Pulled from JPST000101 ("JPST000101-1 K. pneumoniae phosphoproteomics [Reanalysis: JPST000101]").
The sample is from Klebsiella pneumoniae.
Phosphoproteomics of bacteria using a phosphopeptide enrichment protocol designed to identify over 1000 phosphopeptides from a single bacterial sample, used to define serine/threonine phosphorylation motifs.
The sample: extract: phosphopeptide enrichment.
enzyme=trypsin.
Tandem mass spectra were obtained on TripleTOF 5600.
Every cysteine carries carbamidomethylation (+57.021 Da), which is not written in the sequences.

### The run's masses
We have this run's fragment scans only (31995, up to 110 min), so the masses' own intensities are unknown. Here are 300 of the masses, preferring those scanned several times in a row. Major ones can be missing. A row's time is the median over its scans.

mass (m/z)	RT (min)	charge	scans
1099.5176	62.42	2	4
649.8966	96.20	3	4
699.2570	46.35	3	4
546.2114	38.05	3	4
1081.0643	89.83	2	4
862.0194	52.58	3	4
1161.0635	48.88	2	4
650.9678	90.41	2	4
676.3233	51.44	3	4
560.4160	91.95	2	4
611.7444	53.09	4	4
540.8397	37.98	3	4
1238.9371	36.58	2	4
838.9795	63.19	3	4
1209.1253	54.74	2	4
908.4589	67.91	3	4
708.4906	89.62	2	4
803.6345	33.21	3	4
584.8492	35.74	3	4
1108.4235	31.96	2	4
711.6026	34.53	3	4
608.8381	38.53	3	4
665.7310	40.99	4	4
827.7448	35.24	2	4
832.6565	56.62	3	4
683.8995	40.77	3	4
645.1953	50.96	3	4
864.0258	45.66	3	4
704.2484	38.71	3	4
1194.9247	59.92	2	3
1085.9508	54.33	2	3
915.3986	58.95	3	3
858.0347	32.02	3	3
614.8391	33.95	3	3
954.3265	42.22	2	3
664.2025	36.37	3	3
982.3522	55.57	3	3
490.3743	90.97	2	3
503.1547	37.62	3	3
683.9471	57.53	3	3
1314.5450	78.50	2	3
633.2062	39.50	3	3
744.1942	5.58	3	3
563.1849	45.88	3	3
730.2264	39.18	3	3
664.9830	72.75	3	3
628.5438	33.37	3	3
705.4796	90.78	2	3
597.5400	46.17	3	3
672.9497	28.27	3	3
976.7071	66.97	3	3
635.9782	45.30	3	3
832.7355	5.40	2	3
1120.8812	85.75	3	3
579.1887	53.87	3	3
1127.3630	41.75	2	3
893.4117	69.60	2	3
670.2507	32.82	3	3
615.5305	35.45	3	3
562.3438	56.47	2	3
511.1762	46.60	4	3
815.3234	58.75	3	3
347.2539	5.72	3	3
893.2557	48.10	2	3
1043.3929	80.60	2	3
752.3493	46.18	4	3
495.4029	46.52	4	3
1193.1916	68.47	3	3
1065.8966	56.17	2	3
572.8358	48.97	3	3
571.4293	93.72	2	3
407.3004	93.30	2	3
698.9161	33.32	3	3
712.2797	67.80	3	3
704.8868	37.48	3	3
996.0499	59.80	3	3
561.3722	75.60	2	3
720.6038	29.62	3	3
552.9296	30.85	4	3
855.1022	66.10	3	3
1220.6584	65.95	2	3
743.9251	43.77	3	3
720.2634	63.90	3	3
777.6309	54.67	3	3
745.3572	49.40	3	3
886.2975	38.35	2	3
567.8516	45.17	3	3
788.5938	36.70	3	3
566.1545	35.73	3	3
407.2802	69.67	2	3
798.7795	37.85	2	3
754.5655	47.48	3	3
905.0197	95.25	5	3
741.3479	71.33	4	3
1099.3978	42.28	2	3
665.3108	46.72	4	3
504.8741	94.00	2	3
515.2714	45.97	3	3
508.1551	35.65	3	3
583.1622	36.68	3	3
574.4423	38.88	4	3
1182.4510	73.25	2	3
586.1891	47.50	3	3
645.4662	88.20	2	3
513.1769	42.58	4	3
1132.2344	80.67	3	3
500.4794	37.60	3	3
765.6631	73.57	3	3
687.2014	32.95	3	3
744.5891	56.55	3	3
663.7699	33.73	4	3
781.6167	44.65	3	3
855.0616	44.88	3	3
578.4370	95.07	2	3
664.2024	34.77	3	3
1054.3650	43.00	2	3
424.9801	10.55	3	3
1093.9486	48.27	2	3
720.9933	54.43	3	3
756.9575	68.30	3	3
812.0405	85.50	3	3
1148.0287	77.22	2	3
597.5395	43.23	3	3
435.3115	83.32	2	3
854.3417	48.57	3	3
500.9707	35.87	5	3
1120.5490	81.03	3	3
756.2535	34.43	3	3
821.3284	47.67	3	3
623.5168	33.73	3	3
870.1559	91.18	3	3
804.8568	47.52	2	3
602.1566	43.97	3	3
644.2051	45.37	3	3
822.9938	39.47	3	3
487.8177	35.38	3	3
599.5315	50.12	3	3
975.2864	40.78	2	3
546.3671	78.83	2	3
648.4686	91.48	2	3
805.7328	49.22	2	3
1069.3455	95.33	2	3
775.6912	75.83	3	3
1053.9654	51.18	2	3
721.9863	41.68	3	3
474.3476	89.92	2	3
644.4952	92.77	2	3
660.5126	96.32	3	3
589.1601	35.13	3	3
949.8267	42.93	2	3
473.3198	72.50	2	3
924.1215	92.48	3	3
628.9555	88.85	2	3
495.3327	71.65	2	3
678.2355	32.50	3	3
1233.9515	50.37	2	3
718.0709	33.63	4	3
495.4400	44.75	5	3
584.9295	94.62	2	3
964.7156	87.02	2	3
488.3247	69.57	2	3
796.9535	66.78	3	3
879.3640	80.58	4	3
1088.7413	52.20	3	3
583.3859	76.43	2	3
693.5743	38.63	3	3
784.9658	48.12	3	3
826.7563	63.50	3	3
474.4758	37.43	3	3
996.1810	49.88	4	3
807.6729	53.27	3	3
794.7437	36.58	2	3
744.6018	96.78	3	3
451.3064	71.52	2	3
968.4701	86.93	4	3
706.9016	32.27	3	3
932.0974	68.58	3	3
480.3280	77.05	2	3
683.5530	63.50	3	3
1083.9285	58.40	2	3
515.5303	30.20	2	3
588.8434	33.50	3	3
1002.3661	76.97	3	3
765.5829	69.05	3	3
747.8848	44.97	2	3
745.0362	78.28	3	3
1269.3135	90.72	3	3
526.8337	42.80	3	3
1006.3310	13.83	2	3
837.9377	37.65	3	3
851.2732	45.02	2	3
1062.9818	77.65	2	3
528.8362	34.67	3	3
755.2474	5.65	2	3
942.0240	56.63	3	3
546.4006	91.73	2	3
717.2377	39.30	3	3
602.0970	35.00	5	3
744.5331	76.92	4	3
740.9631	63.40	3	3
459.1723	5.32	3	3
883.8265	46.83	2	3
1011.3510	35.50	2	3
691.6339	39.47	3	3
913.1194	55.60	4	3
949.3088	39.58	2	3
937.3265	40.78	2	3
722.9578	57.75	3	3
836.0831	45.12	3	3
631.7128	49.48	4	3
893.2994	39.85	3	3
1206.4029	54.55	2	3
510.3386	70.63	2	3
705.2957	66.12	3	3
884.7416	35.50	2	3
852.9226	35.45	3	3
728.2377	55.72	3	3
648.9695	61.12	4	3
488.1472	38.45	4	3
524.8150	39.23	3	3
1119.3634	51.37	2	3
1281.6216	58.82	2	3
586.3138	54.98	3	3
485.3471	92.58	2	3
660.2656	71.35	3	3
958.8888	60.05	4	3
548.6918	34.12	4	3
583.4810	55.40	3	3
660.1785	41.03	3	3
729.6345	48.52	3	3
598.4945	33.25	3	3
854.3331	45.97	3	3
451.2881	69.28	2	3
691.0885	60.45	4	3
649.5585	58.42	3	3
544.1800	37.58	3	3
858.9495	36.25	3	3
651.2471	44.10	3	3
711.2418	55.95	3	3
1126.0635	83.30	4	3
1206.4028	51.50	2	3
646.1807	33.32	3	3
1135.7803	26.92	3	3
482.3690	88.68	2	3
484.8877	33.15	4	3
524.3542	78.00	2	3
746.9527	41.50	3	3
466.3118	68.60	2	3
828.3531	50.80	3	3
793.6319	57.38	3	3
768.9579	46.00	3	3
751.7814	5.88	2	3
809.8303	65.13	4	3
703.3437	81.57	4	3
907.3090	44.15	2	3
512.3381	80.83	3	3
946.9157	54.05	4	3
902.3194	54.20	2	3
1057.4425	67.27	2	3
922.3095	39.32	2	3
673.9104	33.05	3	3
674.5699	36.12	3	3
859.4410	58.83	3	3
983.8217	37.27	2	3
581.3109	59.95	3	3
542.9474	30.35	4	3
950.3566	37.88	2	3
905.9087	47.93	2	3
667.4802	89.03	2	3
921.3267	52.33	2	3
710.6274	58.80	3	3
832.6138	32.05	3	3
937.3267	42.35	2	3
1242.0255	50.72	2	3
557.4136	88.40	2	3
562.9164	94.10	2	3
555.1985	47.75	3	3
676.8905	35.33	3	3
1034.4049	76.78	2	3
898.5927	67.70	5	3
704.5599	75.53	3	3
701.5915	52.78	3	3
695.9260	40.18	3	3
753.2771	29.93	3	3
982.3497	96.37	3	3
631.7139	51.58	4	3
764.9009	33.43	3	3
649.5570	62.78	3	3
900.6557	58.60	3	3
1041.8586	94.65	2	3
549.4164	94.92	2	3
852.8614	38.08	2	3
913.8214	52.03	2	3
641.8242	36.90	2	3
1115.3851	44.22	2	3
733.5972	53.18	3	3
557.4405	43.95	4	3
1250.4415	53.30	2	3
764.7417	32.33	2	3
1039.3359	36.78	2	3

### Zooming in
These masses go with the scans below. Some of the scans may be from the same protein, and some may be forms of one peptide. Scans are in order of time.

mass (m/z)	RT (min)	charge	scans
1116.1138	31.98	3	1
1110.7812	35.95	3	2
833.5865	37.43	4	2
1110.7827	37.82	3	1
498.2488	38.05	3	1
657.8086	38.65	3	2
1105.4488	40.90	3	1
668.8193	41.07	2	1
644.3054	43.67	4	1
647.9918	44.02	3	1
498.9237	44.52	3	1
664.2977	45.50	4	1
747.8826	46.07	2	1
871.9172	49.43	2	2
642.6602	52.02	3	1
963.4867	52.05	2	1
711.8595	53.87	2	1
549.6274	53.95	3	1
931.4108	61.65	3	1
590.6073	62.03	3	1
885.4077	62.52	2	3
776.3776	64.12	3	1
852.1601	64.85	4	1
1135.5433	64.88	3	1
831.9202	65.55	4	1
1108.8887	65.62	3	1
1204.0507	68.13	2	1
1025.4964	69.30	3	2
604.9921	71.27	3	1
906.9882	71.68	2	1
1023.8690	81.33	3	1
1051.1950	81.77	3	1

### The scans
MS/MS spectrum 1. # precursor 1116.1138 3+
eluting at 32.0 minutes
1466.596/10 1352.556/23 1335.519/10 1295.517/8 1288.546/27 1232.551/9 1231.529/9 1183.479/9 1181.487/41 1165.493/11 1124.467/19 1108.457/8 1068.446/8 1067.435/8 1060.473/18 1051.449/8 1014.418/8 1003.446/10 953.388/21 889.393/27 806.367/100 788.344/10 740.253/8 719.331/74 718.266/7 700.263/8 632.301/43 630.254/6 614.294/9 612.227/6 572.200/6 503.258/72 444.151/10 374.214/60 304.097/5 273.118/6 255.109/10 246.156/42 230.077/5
Sequence: NASNDQSGEGM(+15.99)LGAGTGMDANGNGGNM(+15.99)SSEEQAR
Est. probability: 0.45
Other candidates: NASNDQSGEGMLGAGTGM(+15.99)DANGNGGNM(+15.99)SSEEQAR, probability 0.45
Source protein: Peptidoglycan-associated lipoprotein (pal, W9BFA7)
Peak annotations (best match): int ND (230.077), y2 (246.156), b3-H2O (255.109), b3 (273.118), int GMD (304.097), y3 (374.214), y4 (503.258), y5-H2O (614.294), b6 (630.254), y5 (632.301), b7-NH3 (700.263), y6 (719.331), y7-H2O (788.344), y7 (806.367), y8 (953.388), y9-CH4SO (1003.446), y10-CH4SO (1060.473), y9 (1067.435), y9 isotope (1068.446), y10 (1124.467), y11 (1181.487), y12-CH4SO (1231.529), y13-CH4SO (1288.546), y12 (1295.517), y13-NH3 (1335.519), y13 (1352.556), y14 (1466.596)

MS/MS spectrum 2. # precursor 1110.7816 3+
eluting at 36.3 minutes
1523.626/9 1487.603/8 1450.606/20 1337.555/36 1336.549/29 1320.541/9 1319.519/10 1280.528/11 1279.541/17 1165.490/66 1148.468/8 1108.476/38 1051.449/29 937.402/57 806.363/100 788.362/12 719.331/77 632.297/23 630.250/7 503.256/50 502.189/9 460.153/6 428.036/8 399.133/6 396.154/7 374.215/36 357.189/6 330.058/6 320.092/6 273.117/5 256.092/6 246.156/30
Sequence: NASNDQSGEGM(+15.99)LGAGTGMDANGNGGNMSSEEQAR
Est. probability: 0.45
Other candidates: NASNDQSGEGMLGAGTGM(+15.99)DANGNGGNMSSEEQAR, probability 0.45
Source protein: Peptidoglycan-associated lipoprotein (pal, W9BFA7)
Peak annotations (best match): y2 (246.156), b3-NH3 (256.092), b3 (273.117), y3-NH3 (357.189), y3 (374.215), b5 (502.189), y4 (503.256), b6 (630.250), y5 (632.297), y6 (719.331), y7-H2O (788.362), y7 (806.363), y8 (937.402), y9 (1051.449), y10 (1108.476), y11-NH3 (1148.468), y11 (1165.490), y12 (1279.541), y13-NH3 (1319.519), y13 (1336.549), y13 isotope (1337.555), y14 (1450.606)

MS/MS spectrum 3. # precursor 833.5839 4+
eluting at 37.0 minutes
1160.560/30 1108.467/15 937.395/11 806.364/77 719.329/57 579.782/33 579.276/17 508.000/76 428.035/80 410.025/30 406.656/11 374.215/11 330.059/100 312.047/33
Sequence: NASNDQSGEGM(+15.99)LGAGTGMDAN(+0.98)GNGGNMSSEEQAR
Est. probability: 0.25
Other candidates: NASNDQSGEGM(+15.99)LGAGTGMDANGN(+0.98)GGNMSSEEQAR, probability 0.20; NASN(+0.98)DQSGEGM(+15.99)LGAGTGMDANGNGGNMSSEEQAR, probability 0.05
Source protein: Peptidoglycan-associated lipoprotein (pal, W9BFA7), if the peptide is right
Peak annotations (best match): y3 (374.215), y6 (719.329), y7 (806.364), y8 (937.395), y10 (1108.467)

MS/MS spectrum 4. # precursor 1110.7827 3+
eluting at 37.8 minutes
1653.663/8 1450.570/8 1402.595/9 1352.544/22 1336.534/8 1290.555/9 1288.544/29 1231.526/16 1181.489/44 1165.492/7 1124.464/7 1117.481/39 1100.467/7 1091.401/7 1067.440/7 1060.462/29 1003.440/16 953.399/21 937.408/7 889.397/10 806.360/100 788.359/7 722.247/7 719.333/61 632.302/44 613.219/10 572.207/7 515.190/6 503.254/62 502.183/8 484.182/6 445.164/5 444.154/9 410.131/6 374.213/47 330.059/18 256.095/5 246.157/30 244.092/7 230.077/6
Sequence: NASNDQSGEGMLGAGTGMDANGNGGNM(+15.99)SSEEQAR
Est. probability: 0.90
Source protein: Peptidoglycan-associated lipoprotein (pal, W9BFA7)
Peak annotations: int ND (230.077), int DQ (244.092), y2 (246.157), b3-NH3 (256.095), y3 (374.213), int SNDQ (445.164), b5-H2O (484.182), b5 (502.183), y4 (503.254), b6-NH3 (613.219), y5 (632.302), y6 (719.333), y7-H2O (788.359), y7 (806.360), y8-CH4SO (889.397), y8 (953.399), y9-CH4SO (1003.440), y10-CH4SO (1060.462), y9 (1067.440), b11 (1091.401), y11-CH4SO (1117.481), y10 (1124.464), y11 (1181.489), y12-CH4SO (1231.526), y13-CH4SO (1288.544), y13 (1352.544), y14-CH4SO (1402.595)

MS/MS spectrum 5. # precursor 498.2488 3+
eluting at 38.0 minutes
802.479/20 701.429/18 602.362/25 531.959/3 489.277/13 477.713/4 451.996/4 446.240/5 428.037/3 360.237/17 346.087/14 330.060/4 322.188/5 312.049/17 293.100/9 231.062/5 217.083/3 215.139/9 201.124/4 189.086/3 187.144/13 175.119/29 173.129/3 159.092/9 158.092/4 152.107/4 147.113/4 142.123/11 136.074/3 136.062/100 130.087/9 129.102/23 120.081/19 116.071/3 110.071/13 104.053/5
Sequence: LTDDDMTVIEGKR
Est. probability: 0.99
Source protein: CsbD family protein (KPZU09_48270, A0A8D6F1M6)
Peak annotations: immonium M (104.053), y1-NH3 (158.092), y1 (175.119), a2 (187.144), b2 (215.139), int DDD (346.087), y3 (360.237), y4 (489.277), y5 (602.362), y6 (701.429), y7 (802.479)

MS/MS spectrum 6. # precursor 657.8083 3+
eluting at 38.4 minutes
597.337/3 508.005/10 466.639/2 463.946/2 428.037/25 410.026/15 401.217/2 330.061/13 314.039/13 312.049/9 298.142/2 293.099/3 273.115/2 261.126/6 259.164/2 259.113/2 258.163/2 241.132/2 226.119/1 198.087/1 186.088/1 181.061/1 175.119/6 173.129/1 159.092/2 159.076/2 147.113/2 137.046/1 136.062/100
Sequence: not identified

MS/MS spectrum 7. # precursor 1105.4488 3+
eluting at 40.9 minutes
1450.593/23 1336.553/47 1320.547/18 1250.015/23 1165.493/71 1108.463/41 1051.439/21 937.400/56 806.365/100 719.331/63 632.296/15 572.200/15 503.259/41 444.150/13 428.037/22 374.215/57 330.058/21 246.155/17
Relative to scan 4, this peptide measures about 16.00 Da lighter. Shared peaks include that scan's y2, y3, y4, y5, y6 and y7. Moved by the same mass: that scan's y8 to 937.400, y9 to 1051.439, y10 to 1108.463, y11 to 1165.493, y13 to 1336.553.
Sequence: NASNDQSGEGMLGAGTGMDANGNGGNMSSEEQAR
Est. probability: 0.90
Source protein: Peptidoglycan-associated lipoprotein (pal, W9BFA7)
Peak annotations: y2 (246.155), y3 (374.215), y4 (503.259), y5 (632.296), y6 (719.331), y7 (806.365), y8 (937.400), y9 (1051.439), y10 (1108.463), y11 (1165.493), y13 (1336.553), y14 (1450.593)

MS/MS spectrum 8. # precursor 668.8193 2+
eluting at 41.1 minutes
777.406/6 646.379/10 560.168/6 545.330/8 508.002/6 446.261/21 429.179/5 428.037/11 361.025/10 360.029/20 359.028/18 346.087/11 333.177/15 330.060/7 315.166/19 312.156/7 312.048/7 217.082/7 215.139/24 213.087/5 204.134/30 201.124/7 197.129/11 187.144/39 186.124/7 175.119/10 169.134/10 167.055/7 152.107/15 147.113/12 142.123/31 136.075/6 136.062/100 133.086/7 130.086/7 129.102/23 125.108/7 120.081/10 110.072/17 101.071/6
Against scan 5, the neutral mass is about 156.10 Da lighter. The peaks in common include scan 5's b2. Shifted by that mass: that scan's y3 to 204.134 (y2 here), y4 to 333.177 (y3 here), y5 to 446.261 (y4 here), y6 to 545.330 (y5 here), y7 to 646.379 (y6 here).
Sequence: LTDDDMTVIEGK
Est. probability: 0.99
Source protein: CsbD family protein (KPZU09_48270, A0A8D6F1M6)
Peak annotations: y1-H2O (129.102), y1-NH3 (130.086), y1 (147.113), y2-H2O (186.124), a2 (187.144), b2-H2O (197.129), y2 (204.134), b2 (215.139), b3-H2O (312.156), y3-H2O (315.166), y3 (333.177), int DDD (346.087), y4 (446.261), y5 (545.330), y6 (646.379)

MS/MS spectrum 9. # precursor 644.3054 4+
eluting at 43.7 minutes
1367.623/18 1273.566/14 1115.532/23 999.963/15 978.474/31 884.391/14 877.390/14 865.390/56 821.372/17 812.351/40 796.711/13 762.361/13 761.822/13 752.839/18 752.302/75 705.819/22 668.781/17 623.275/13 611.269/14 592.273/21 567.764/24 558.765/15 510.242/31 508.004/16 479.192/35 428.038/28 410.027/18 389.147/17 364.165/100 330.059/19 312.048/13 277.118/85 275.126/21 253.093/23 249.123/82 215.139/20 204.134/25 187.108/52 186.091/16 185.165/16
Sequence: SVFELTQQHHHDHLICLDCGK
Est. probability: 0.99
Source protein: Ferric uptake regulation protein (fur, A6T6C8)
Peak annotations: b2 (187.108), y2 (204.134), int LT (215.139), int FE-CO (249.123), int HD (253.093), int HH (275.126), int FE (277.118), y3 (364.165), int CLD (389.147), y4 (479.192), y5 (592.273), y6 (752.302), y12(2+) (752.839), y19(3+) (796.711), y13(2+) (821.372), y7 (865.390), y8 (978.474), y16(2+) (999.963), y9 (1115.532), y11 (1367.623)

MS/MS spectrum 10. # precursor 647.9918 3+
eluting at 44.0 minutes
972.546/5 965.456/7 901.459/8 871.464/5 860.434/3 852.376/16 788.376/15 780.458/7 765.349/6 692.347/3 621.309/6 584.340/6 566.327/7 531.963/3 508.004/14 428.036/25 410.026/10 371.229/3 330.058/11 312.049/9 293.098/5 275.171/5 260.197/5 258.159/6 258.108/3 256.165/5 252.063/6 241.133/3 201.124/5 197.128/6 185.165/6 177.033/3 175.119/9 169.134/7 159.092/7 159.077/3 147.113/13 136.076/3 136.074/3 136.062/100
Sequence: AKSTLT(+79.97)PVVISNM(+15.99)DEIK
Est. probability: 0.80
Other candidates: AKS(+79.97)TLTPVVISNM(+15.99)DEIK, probability 0.05
Source protein: PTS system glucose-specific EIIA component (crr, W9BB51)
Peak annotations (best match): y1 (147.113), y2 (260.197), y3-H2O (371.229), b6-H3PO4 (584.340), y6 (765.349), b8-H3PO4 (780.458), y7-CH4SO (788.376), y7 (852.376), b8-H2O (860.434), y8-CH4SO (901.459), y8 (965.456)

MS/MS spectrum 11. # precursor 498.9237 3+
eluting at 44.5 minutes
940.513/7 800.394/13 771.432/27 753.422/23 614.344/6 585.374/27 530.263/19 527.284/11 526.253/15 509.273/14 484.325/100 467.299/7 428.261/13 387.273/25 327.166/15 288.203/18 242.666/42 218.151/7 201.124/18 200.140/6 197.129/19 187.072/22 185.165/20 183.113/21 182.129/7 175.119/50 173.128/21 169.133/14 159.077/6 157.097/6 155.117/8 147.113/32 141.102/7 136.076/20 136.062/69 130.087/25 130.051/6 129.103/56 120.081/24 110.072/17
Sequence: LSGSVT(+79.97)VGETPVIR
Est. probability: 0.55
Other candidates: LSGS(+79.97)VTVGETPVIR, probability 0.35; LS(+79.97)GSVTVGETPVIR, probability 0.10
Source protein: PTS system glucose-specific EIIA component (crr, W9BB51)
Peak annotations (best match): int VG-CO (129.103), int VG (157.097), int GE-CO (159.077), int PV-CO (169.133), a2 (173.128), y1 (175.119), b2-H2O (183.113), int GE (187.072), int PV (197.129), b2 (201.124), y4(2+) (242.666), y2 (288.203), b4-H2O (327.166), y3 (387.273), y4-NH3 (467.299), y4 (484.325), b6-H3PO4 (527.284), y5 (585.374), y7-H2O (753.422), y7 (771.432)

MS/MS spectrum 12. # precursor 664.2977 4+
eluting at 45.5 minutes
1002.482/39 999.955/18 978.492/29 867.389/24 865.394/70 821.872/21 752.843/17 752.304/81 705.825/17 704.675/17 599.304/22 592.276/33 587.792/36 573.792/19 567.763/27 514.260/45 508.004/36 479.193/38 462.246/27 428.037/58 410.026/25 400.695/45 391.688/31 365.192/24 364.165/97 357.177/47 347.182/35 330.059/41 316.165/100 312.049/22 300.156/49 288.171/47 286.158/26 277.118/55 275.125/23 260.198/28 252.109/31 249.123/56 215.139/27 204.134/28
Against scan 9, this peptide measures about 79.97 Da heavier. The peaks in common include scan 9's y2, y3, y4, y5, y6, y7, y12(2+) and y16(2+).
Sequence: S(+79.97)VFELTQQHHHDHLICLDCGK
Est. probability: 0.95
Source protein: Ferric uptake regulation protein (fur, A6T6C8)
Peak annotations: y2 (204.134), b3-H3PO4 (316.165), y3 (364.165), y4 (479.193), y5 (592.276), y6 (752.304), y12(2+) (752.843), y7 (865.394), y16(2+) (999.955)

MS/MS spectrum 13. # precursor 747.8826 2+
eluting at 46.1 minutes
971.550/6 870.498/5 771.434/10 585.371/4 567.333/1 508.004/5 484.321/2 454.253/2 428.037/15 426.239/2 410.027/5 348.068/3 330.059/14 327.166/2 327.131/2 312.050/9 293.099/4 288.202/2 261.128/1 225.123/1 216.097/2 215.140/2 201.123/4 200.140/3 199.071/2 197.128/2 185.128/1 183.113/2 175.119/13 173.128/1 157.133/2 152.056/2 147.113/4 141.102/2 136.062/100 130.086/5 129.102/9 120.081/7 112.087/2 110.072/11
Sequence: LSGS(+79.97)VTVGETPVIR
Est. probability: 0.95
Source protein: PTS system glucose-specific EIIA component (crr, W9BB51)
Peak annotations: immonium R-NH3 (112.087), a2 (173.128), y1 (175.119), b2-H2O (183.113), b2 (201.123), y2 (288.202), b4-H3PO4 (327.166), y4 (484.321), y5 (585.371), y7 (771.434), y8 (870.498), y9 (971.550)

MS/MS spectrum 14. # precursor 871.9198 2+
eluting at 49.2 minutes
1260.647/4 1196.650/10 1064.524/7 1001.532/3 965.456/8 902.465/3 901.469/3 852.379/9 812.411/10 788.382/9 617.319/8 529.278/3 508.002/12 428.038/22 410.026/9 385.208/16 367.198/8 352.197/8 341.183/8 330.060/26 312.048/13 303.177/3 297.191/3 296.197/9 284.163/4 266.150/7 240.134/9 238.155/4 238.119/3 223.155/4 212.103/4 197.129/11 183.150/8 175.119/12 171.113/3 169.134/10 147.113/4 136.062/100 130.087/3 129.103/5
Sequence: STLT(+79.97)PVVISNM(+15.99)DEIK
Est. probability: 0.75
Other candidates: S(+79.97)TLTPVVISNM(+15.99)DEIK, probability 0.10
Source protein: PTS system glucose-specific EIIA component (crr, W9BB51)
Peak annotations (best match): y1-H2O (129.103), y1-NH3 (130.087), y1 (147.113), b3-H2O (284.163), b4-H3PO4 (385.208), y7-CH4SO (788.382), y7 (852.379), y8 (965.456), y9 (1064.524), y11-CH4SO (1196.650), y11 (1260.647)

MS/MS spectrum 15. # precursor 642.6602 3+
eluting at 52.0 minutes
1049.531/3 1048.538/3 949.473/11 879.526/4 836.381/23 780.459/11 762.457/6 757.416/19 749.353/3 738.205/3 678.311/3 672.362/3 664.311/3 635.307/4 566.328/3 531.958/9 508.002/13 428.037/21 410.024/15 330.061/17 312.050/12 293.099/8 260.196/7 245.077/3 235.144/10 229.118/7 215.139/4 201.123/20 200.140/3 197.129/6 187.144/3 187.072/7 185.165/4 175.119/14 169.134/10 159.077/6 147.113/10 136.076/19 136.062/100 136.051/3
Sequence: AKSTLT(+79.97)PVVISNMDEIK
Est. probability: 0.70
Other candidates: AKS(+79.97)TLTPVVISNMDEIK, probability 0.15; AKST(+79.97)LTPVVISNMDEIK, probability 0.15
Source protein: PTS system glucose-specific EIIA component (crr, W9BB51)
Peak annotations (best match): y1 (147.113), b2 (200.140), y2 (260.196), y5 (635.307), b6-H2O (664.311), y6 (749.353), b8-H3PO4 (780.459), y7 (836.381), b9-H3PO4 (879.526), y8 (949.473), y9 (1048.538)

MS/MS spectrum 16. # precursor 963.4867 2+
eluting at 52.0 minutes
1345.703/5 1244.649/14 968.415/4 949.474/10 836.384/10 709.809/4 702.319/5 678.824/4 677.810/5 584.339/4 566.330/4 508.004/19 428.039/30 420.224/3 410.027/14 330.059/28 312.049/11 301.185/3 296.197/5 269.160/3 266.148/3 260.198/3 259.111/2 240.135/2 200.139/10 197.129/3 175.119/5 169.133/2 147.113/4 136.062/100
Sequence: AKS(+79.97)TLTPVVISNMDEIK
Est. probability: 0.70
Other candidates: AKST(+79.97)LTPVVISNMDEIK, probability 0.20; AKSTLT(+79.97)PVVISNMDEIK, probability 0.05
Source protein: PTS system glucose-specific EIIA component (crr, W9BB51)
Peak annotations (best match): y1 (147.113), b2 (200.139), y2 (260.198), b3-H3PO4 (269.160), b6-H3PO4 (584.339), y7 (836.384), y8 (949.474), y11 (1244.649), y12 (1345.703)

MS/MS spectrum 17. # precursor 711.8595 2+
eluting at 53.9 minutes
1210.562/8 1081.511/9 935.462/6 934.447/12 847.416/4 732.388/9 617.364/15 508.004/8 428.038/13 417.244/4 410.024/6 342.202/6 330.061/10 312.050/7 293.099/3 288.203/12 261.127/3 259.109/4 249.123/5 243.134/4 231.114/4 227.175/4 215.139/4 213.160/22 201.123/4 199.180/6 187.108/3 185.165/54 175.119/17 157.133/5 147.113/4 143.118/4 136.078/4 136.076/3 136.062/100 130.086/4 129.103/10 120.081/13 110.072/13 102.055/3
Sequence: VIEFSDDSIELR
Est. probability: 0.99
Source protein: Ferric uptake regulation protein (fur, A6T6C8)
Peak annotations: immonium E (102.055), immonium F (120.081), y1 (175.119), a2 (185.165), int SI (201.123), b2 (213.160), int IE-CO (215.139), int IE (243.134), y2 (288.203), b3 (342.202), y3 (417.244), y5 (617.364), y6 (732.388), y7 (847.416), y8 (934.447), y9 (1081.511), y10 (1210.562)

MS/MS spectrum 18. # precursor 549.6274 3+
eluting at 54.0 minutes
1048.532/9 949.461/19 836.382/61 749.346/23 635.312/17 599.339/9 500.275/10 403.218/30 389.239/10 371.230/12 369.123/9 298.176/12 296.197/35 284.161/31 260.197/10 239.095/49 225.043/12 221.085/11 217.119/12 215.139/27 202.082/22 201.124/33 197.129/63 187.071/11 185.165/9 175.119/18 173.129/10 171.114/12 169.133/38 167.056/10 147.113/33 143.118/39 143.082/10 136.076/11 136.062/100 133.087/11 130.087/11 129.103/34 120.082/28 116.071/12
Sequence: STLTPVVISNMDEIK
Est. probability: 0.99
Source protein: PTS system glucose-specific EIIA component (crr, W9BB51)
Peak annotations: y1-H2O (129.103), y1-NH3 (130.087), y1 (147.113), y2 (260.197), b3-H2O (284.161), int PVV (296.197), int TPV (298.176), y3-H2O (371.230), y3 (389.239), b4 (403.218), b5 (500.275), b6 (599.339), y5 (635.312), y6 (749.346), y7 (836.382), y8 (949.461), y9 (1048.532)

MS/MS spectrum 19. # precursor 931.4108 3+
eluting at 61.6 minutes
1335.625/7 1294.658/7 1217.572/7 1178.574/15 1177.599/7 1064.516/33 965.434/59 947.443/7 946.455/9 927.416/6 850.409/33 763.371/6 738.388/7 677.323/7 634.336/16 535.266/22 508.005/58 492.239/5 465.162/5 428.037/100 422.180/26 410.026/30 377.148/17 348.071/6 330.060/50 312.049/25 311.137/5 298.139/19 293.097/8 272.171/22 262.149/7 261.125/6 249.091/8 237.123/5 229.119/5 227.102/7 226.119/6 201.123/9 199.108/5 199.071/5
Sequence: M(+15.99)TQPEAVFFDCDGTLVDSEVICSR
Est. probability: 0.90
Source protein: Phosphatase YieH (NCTC9140_00673, A0A377THA5)
Peak annotations: b2 (249.091), y2 (262.149), int PEA (298.139), b3 (377.148), y3 (422.180), y4 (535.266), y5 (634.336), y6 (763.371), y7 (850.409), y8-H2O (947.443), y8 (965.434), y9 (1064.516), y10 (1177.599)

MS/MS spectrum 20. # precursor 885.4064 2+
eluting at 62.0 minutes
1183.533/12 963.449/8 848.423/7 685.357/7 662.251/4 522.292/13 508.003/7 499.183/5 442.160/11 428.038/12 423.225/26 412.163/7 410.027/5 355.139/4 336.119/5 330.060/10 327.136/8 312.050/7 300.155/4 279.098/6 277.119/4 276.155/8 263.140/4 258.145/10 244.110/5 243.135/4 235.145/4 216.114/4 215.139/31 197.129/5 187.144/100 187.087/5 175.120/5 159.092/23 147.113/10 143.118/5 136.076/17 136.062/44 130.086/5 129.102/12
Sequence: TLEGWGYDYYVFEK
Est. probability: 0.99
Source protein: Ecotin (eco, A6TBS4)
Peak annotations: y1-H2O (129.102), y1-NH3 (130.086), immonium Y (136.076), y1 (147.113), immonium W (159.092), a2 (187.144), b2-H2O (197.129), b2 (215.139), int GW-CO (216.114), int YV-CO (235.145), int LE (243.135), int GW (244.110), y2-H2O (258.145), int YV (263.140), y2 (276.155), int FE (277.119), int YD (279.098), int LEG (300.155), int YY (327.136), int GYD (336.119), y3 (423.225), int YDY (442.160), int GYDY (499.183), y4 (522.292), y5 (685.357), y6 (848.423), y7 (963.449), y9 (1183.533)

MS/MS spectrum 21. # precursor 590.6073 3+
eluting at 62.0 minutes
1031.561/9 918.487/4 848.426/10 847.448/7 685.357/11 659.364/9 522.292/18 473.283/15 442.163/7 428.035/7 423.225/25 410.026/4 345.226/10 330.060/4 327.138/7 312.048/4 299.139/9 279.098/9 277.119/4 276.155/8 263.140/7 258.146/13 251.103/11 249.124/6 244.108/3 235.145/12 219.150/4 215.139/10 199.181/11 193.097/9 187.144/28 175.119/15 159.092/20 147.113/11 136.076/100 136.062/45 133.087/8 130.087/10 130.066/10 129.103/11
Same neutral mass as scan 20, in a different charge state and at about the same time. The peaks in common include scan 20's b2, y1, y2, y3, y4, y5 and y6.
Sequence: TLEGWGYDYYVFEK
Est. probability: 0.99
Source protein: Ecotin (eco, A6TBS4)
Peak annotations: y1-H2O (129.103), y2-NH3(2+) (130.066), y1-NH3 (130.087), immonium Y (136.076), y1 (147.113), immonium W (159.092), a2 (187.144), b2 (215.139), int YV-CO (235.145), int GW (244.108), int FE-CO (249.124), int YD-CO (251.103), y2-H2O (258.146), int YV (263.140), y2 (276.155), int FE (277.119), int YD (279.098), y3 (423.225), int YDY (442.163), y4 (522.292), y5 (685.357), y6 (848.426)

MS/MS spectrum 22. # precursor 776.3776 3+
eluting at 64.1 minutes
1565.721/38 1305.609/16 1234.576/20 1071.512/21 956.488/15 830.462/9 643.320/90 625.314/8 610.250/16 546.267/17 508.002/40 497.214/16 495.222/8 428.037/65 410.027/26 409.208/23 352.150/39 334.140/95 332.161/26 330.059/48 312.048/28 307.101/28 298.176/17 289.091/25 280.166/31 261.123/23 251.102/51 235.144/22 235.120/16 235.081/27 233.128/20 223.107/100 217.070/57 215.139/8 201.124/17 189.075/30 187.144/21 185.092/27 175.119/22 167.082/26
Sequence: SYTLPSLPYAYDALEPHFDK
Est. probability: 0.99
Source protein: Superoxide dismutase (B5L96_08600, A0A422Z725)
Peak annotations: int PS-H2O (167.082), int PS (185.092), int TL-CO (187.144), int SL (201.124), int TL (215.139), a2 (223.107), int PY-CO (233.128), int PH (235.120), b2 (251.102), int PY (261.123), int LPS-H2O (280.166), int LPS (298.176), int PYA (332.161), b3-H2O (334.140), b3 (352.150), y3 (409.208), int PYAY (495.222), int PHFD (497.214), y4 (546.267), int PYAYD (610.250), y5-H2O (625.314), y5 (643.320), y8 (956.488), y9 (1071.512), y10 (1234.576), y11 (1305.609), y13 (1565.721)

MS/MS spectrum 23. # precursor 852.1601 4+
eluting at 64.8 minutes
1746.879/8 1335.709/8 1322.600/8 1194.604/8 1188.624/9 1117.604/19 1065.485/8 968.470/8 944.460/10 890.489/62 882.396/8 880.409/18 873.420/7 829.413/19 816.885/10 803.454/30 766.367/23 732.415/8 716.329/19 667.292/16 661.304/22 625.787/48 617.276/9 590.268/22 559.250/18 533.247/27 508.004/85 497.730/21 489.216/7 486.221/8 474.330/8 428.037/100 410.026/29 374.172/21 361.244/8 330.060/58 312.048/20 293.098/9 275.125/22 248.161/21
Sequence: HHQTYVNNANAALES(+79.97)LPEFANLSAEELITK as its M+1 isotope
Est. probability: 0.99
Source protein: Superoxide dismutase (B5L96_08600, A0A422Z725)
Peak annotations: y2 (248.161), b2 (275.125), y3 (361.244), int PEF (374.172), y4 (474.330), b4-H2O (486.221), b8-NH3(2+) (489.216), b8(2+) (497.730), b9(2+) (533.247), int PEFAN (559.250), b10(2+) (590.268), b11-NH3(2+) (617.276), b11(2+) (625.787), b12(2+) (661.304), b5 (667.292), y6 (732.415), b6 (766.367), y7 (803.454), b15-H3PO4(2+) (816.885), b16-H3PO4(2+) (873.420), b7 (880.409), y8 (890.489), b9 (1065.485), y10 (1117.604), y12 (1335.709)

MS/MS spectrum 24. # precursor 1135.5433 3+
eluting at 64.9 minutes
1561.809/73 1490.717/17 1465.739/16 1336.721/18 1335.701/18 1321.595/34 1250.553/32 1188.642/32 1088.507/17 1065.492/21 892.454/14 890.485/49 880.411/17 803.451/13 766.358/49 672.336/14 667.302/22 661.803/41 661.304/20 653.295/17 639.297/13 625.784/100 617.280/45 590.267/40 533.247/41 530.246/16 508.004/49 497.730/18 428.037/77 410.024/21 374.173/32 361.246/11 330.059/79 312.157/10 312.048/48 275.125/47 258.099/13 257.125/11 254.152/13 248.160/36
Sequence: HHQTYVNNANAALES(+79.97)LPEFANLSAEELITK
Est. probability: 0.99
Source protein: Superoxide dismutase (B5L96_08600, A0A422Z725)
Peak annotations: y2 (248.160), int ANA (257.125), b2 (275.125), y3 (361.246), int PEF (374.173), b8(2+) (497.730), b9(2+) (533.247), b10(2+) (590.267), b11-NH3(2+) (617.280), b11(2+) (625.784), a5 (639.297), b12(2+) (661.304), b5 (667.302), int PEFANL (672.336), b6 (766.358), y7 (803.451), b7 (880.411), y8 (890.485), b9 (1065.492), y11 (1188.642), b11 (1250.553), b12 (1321.595), y12 (1335.701), y14 (1561.809)

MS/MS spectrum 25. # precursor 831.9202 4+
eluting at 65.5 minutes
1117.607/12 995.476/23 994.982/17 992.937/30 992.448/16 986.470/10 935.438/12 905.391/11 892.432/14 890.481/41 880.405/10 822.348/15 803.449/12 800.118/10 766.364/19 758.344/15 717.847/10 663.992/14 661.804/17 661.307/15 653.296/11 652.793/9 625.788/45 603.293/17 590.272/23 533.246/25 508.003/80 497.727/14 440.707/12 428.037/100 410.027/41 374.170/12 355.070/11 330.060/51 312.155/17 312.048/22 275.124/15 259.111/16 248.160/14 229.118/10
Compared with scan 24, this peptide measures about 79.96 Da lighter. Shared peaks include that scan's b8(2+), b9(2+), b10(2+), b11(2+), b12(2+), y2, y7 and y8.
Sequence: HHQTYVNNANAALESLPEFANLSAEELITK
Est. probability: 0.90
Source protein: Superoxide dismutase (B5L96_08600, A0A422Z725)
Peak annotations: y2 (248.160), b2 (275.124), int PEF (374.170), b7(2+) (440.707), b8(2+) (497.727), b9(2+) (533.246), b10(2+) (590.272), b11(2+) (625.788), b12-NH3(2+) (652.793), b12-NH3(2+) isotope (653.296), b12(2+) (661.307), b12(2+) isotope (661.804), b18(3+) (663.992), b13(2+) (717.847), b6 (766.364), y7 (803.449), b7 (880.405), y8 (890.481), b18-H2O(2+) (986.470), b18(2+) (995.476), y10 (1117.607)

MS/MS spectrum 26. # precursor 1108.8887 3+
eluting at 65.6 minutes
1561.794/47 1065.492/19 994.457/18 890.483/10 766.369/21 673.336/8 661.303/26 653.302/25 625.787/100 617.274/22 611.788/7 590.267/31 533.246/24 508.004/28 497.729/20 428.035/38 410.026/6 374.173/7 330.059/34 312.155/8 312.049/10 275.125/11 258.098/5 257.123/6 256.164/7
Same neutral mass as scan 25, in a different charge state and at about the same time. Recurring here: scan 25's b2, b6, b8(2+), b9(2+), b10(2+), b11(2+), b12(2+) and y8.
Sequence: HHQTYVNNANAALESLPEFANLSAEELITK
Est. probability: 0.90
Source protein: Superoxide dismutase (B5L96_08600, A0A422Z725)
Peak annotations: int AAL (256.164), int ANA (257.123), b2 (275.125), int PEF (374.173), b8(2+) (497.729), b9(2+) (533.246), b10(2+) (590.267), b11-NH3(2+) (617.274), b11(2+) (625.787), b12(2+) (661.303), b6 (766.369), y8 (890.483), b8 (994.457), b9 (1065.492), y14 (1561.794)

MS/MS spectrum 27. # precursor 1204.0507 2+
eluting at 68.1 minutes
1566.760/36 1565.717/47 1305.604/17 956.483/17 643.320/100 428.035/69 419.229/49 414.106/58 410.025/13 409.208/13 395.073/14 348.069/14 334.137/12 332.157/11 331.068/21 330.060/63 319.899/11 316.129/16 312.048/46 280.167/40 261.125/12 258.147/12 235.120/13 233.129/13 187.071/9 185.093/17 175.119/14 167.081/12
Relative to scan 22, the neutral mass is about 79.98 Da heavier. Shared peaks include scan 22's y3, y5, y8, y11 and y13.
Sequence: S(+79.97)YTLPSLPYAYDALEPHFDK
Est. probability: 0.70
Other candidates: SY(+79.97)TLPSLPYAYDALEPHFDK, probability 0.20
Source protein: Superoxide dismutase (B5L96_08600, A0A422Z725)
Peak annotations (best match): b2 (331.068), int PYA (332.157), b3-H3PO4 (334.137), y3 (409.208), b3-H2O (414.106), y5 (643.320), y8 (956.483), y11 (1305.604), y13 (1565.717)

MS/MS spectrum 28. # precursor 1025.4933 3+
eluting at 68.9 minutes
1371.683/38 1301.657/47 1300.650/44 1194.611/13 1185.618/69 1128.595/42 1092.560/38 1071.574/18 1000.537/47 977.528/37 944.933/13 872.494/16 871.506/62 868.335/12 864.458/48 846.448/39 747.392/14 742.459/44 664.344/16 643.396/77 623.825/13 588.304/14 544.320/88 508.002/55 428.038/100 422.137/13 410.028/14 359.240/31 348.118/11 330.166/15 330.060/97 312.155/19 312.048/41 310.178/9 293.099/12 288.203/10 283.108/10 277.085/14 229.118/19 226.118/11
Sequence: AGIDHGLTVIDTAEM(+15.99)YADGGAEEVVGQAIR
Est. probability: 0.99
Source protein: Putative an aldehyde reductase (yhdN_2, A0A486UNI1)
Peak annotations: int ID (229.118), int EM(+15.99) (277.085), y2 (288.203), int IDT-H2O (312.155), int IDT (330.166), y3 (359.240), y5 (544.320), b12-H2O(2+) (588.304), b13-H2O(2+) (623.825), y6 (643.396), b7 (664.344), y7 (742.459), b8-H2O (747.392), b9-H2O (846.448), b9 (864.458), y8 (871.506), b10 (977.528), y9 (1000.537), y10 (1071.574), b11 (1092.560), y11 (1128.595), y12 (1185.618), y13 (1300.650), y13 isotope (1301.657), y14 (1371.683)

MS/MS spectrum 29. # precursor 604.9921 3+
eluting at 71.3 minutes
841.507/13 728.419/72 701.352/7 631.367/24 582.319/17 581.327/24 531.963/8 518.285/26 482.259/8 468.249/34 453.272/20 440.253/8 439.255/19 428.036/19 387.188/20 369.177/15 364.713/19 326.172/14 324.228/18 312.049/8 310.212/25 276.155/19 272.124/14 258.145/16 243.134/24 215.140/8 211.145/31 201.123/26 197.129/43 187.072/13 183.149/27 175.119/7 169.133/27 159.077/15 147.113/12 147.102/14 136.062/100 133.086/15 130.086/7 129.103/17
Sequence: VGDPVIEFDLPLLEEK
Est. probability: 0.99
Source protein: PTS system glucose-specific EIIA component (crr, W9BB51)
Peak annotations: a2 (129.103), y1-NH3 (130.086), y1 (147.113), y2-H2O (258.145), b3 (272.124), y2 (276.155), int PVI (310.212), int LPL (324.228), int DLP (326.172), y6(2+) (364.713), b4 (369.177), y3-H2O (387.188), int PVIE (439.255), a5 (440.253), int PLLE (453.272), b5 (468.249), y4 (518.285), b6 (581.327), y5 (631.367), int PVIEFD (701.352), y6 (728.419), y7 (841.507)

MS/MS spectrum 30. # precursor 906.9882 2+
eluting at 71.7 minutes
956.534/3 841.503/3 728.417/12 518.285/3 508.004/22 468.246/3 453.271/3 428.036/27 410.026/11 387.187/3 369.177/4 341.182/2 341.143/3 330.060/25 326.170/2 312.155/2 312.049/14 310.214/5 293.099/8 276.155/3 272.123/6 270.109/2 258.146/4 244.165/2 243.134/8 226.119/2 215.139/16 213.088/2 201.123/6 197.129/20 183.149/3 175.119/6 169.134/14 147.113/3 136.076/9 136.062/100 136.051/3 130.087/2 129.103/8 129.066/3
Same neutral mass as scan 29, in a different charge state and at about the same time. Shared peaks include scan 29's b3, b4, b5, y1, y2, y4, y6 and y7.
Sequence: VGDPVIEFDLPLLEEK
Est. probability: 0.90
Source protein: PTS system glucose-specific EIIA component (crr, W9BB51)
Peak annotations: a2 (129.103), y1-NH3 (130.087), y1 (147.113), y2-H2O (258.146), b3 (272.123), y2 (276.155), a4 (341.182), b4 (369.177), y3-H2O (387.187), b5 (468.246), y4 (518.285), y6 (728.417), y7 (841.503), y8 (956.534)

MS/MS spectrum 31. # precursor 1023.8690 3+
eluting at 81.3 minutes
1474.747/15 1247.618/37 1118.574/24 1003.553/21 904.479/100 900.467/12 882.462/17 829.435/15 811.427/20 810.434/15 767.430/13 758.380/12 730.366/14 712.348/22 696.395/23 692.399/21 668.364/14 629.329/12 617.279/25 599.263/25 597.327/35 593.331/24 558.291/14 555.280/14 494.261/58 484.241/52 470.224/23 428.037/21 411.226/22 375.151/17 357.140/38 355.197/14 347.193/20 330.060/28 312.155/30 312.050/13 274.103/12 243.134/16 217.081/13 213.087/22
Sequence: DTGTIEIVAPLSGEIVNIEDVPDVVFAEK
Est. probability: 0.99
Source protein: PTS system glucose-specific EIIA component (crr, W9BB51)
Peak annotations: int PD (213.087), b2 (217.081), int IE (243.134), b3 (274.103), int DVP (312.155), y3 (347.193), int PLSG (355.197), b4-H2O (357.140), b4 (375.151), int VPDV (411.226), b5-H2O (470.224), int PLSGE (484.241), y4 (494.261), int PDVVF (558.291), y5 (593.331), int PLSGEI (597.327), b6-H2O (599.263), b6 (617.279), int PDVVFA (629.329), y6 (692.399), b7-H2O (712.348), b7 (730.366), b8-H2O (811.427), b8 (829.435), b9-H2O (882.462), b9 (900.467), y8 (904.479), y9 (1003.553), y10 (1118.574), y11 (1247.618), y13 (1474.747)

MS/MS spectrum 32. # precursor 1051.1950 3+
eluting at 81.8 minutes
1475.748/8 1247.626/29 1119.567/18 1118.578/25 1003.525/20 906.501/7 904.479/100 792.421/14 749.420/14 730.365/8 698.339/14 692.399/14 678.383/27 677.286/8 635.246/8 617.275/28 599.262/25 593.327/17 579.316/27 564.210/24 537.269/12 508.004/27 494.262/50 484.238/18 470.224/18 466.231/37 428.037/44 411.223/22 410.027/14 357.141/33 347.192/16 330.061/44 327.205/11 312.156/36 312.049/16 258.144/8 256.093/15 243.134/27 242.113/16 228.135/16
Sequence: DTGTIEIVAPLS(+79.97)GEIVNIEDVPDVVFAEK as its M+2 isotope
Est. probability: 0.80
Other candidates: DTGTIEIVAPLS(+79.97)GEIVN(+0.98)IEDVPDVVFAEK as its M+1 isotope, probability 0.10
Source protein: PTS system glucose-specific EIIA component (crr, W9BB51)
Peak annotations (best match): int NI (228.135), int IE (243.134), b3-H2O (256.093), y2-H2O (258.144), int DVP (312.156), int IVN (327.205), y3 (347.192), b4-H2O (357.141), int VPDV (411.223), b5-H2O (470.224), y4 (494.262), int PLS(+79.97)GE (564.210), y5 (593.327), b6-H2O (599.262), b6 (617.275), y6 (692.399), b7 (730.365), y8 (904.479), y10 (1118.578), y11 (1247.626)

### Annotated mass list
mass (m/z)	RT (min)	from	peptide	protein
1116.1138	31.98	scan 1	NASNDQSGEGM(+15.99)LGAGTGMDANGNGGNM(+15.99)SSEEQAR (site uncertain)	pal
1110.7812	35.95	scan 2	NASNDQSGEGM(+15.99)LGAGTGMDANGNGGNMSSEEQAR (site uncertain)	pal
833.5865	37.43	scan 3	NASNDQSGEGM(+15.99)LGAGTGMDAN(+0.98)GNGGNMSSEEQAR (only a guess)	pal, if the peptide is right
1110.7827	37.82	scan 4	NASNDQSGEGMLGAGTGMDANGNGGNM(+15.99)SSEEQAR	pal
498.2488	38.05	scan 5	LTDDDMTVIEGKR	CsbD family protein (A0A8D6F1M6)
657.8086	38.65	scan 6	no label	-
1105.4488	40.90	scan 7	NASNDQSGEGMLGAGTGMDANGNGGNMSSEEQAR	pal
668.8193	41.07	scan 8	LTDDDMTVIEGK	CsbD family protein (A0A8D6F1M6)
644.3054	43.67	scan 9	SVFELTQQHHHDHLICLDCGK	fur
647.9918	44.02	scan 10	AKSTLT(+79.97)PVVISNM(+15.99)DEIK (site uncertain)	crr
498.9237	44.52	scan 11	LSGSVT(+79.97)VGETPVIR (site uncertain)	crr
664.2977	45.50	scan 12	S(+79.97)VFELTQQHHHDHLICLDCGK	fur
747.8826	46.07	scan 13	LSGS(+79.97)VTVGETPVIR	crr
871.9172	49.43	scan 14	STLT(+79.97)PVVISNM(+15.99)DEIK (site uncertain)	crr
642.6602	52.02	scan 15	AKSTLT(+79.97)PVVISNMDEIK (site uncertain)	crr
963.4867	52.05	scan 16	AKS(+79.97)TLTPVVISNMDEIK (site uncertain)	crr
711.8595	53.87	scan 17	VIEFSDDSIELR	fur
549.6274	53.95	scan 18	STLTPVVISNMDEIK	crr
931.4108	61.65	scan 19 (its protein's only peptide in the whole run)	M(+15.99)TQPEAVFFDCDGTLVDSEVICSR	Phosphatase YieH (A0A377THA5) (rests on one peptide)
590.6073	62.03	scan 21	TLEGWGYDYYVFEK	eco
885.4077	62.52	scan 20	TLEGWGYDYYVFEK	eco
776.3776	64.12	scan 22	SYTLPSLPYAYDALEPHFDK	Superoxide dismutase (A0A422Z725)
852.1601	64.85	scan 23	HHQTYVNNANAALES(+79.97)LPEFANLSAEELITK as its M+1 isotope	Superoxide dismutase (A0A422Z725)
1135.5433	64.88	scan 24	HHQTYVNNANAALES(+79.97)LPEFANLSAEELITK	Superoxide dismutase (A0A422Z725)
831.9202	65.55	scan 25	HHQTYVNNANAALESLPEFANLSAEELITK	Superoxide dismutase (A0A422Z725)
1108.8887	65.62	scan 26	HHQTYVNNANAALESLPEFANLSAEELITK	Superoxide dismutase (A0A422Z725)
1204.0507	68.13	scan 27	S(+79.97)YTLPSLPYAYDALEPHFDK (site uncertain)	Superoxide dismutase (A0A422Z725)
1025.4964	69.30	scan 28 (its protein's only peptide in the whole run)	AGIDHGLTVIDTAEM(+15.99)YADGGAEEVVGQAIR	Putative an aldehyde reductase (A0A486UNI1) (rests on one peptide)
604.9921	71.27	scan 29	VGDPVIEFDLPLLEEK	crr
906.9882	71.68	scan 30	VGDPVIEFDLPLLEEK	crr
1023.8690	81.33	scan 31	DTGTIEIVAPLSGEIVNIEDVPDVVFAEK	crr
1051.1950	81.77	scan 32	DTGTIEIVAPLS(+79.97)GEIVNIEDVPDVVFAEK as its M+2 isotope (uncertain)	crr

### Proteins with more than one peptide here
- Scans 5 and 8: 2 peptides of CsbD family protein (KPZU09_48270, A0A8D6F1M6). These scans cover residues 41-53 of its 86 residues.
- Scans 9, 12 and 17: 2 peptides of Ferric uptake regulation protein (fur, A6T6C8). These scans cover residues 78-110 of its 150 residues.
- Scans 10, 11, 13, 14, 15, 16, 18, 29, 30, 31 and 32: 5 peptides of PTS system glucose-specific EIIA component (crr, W9BB51). These scans cover residues 17-45, 116-148 and 153-166 of its 169 residues.
- Scans 22, 23, 24, 25, 26 and 27: 2 peptides of Superoxide dismutase (B5L96_08600, A0A422Z725). These scans cover residues 2-21 and 31-60 of its 206 residues.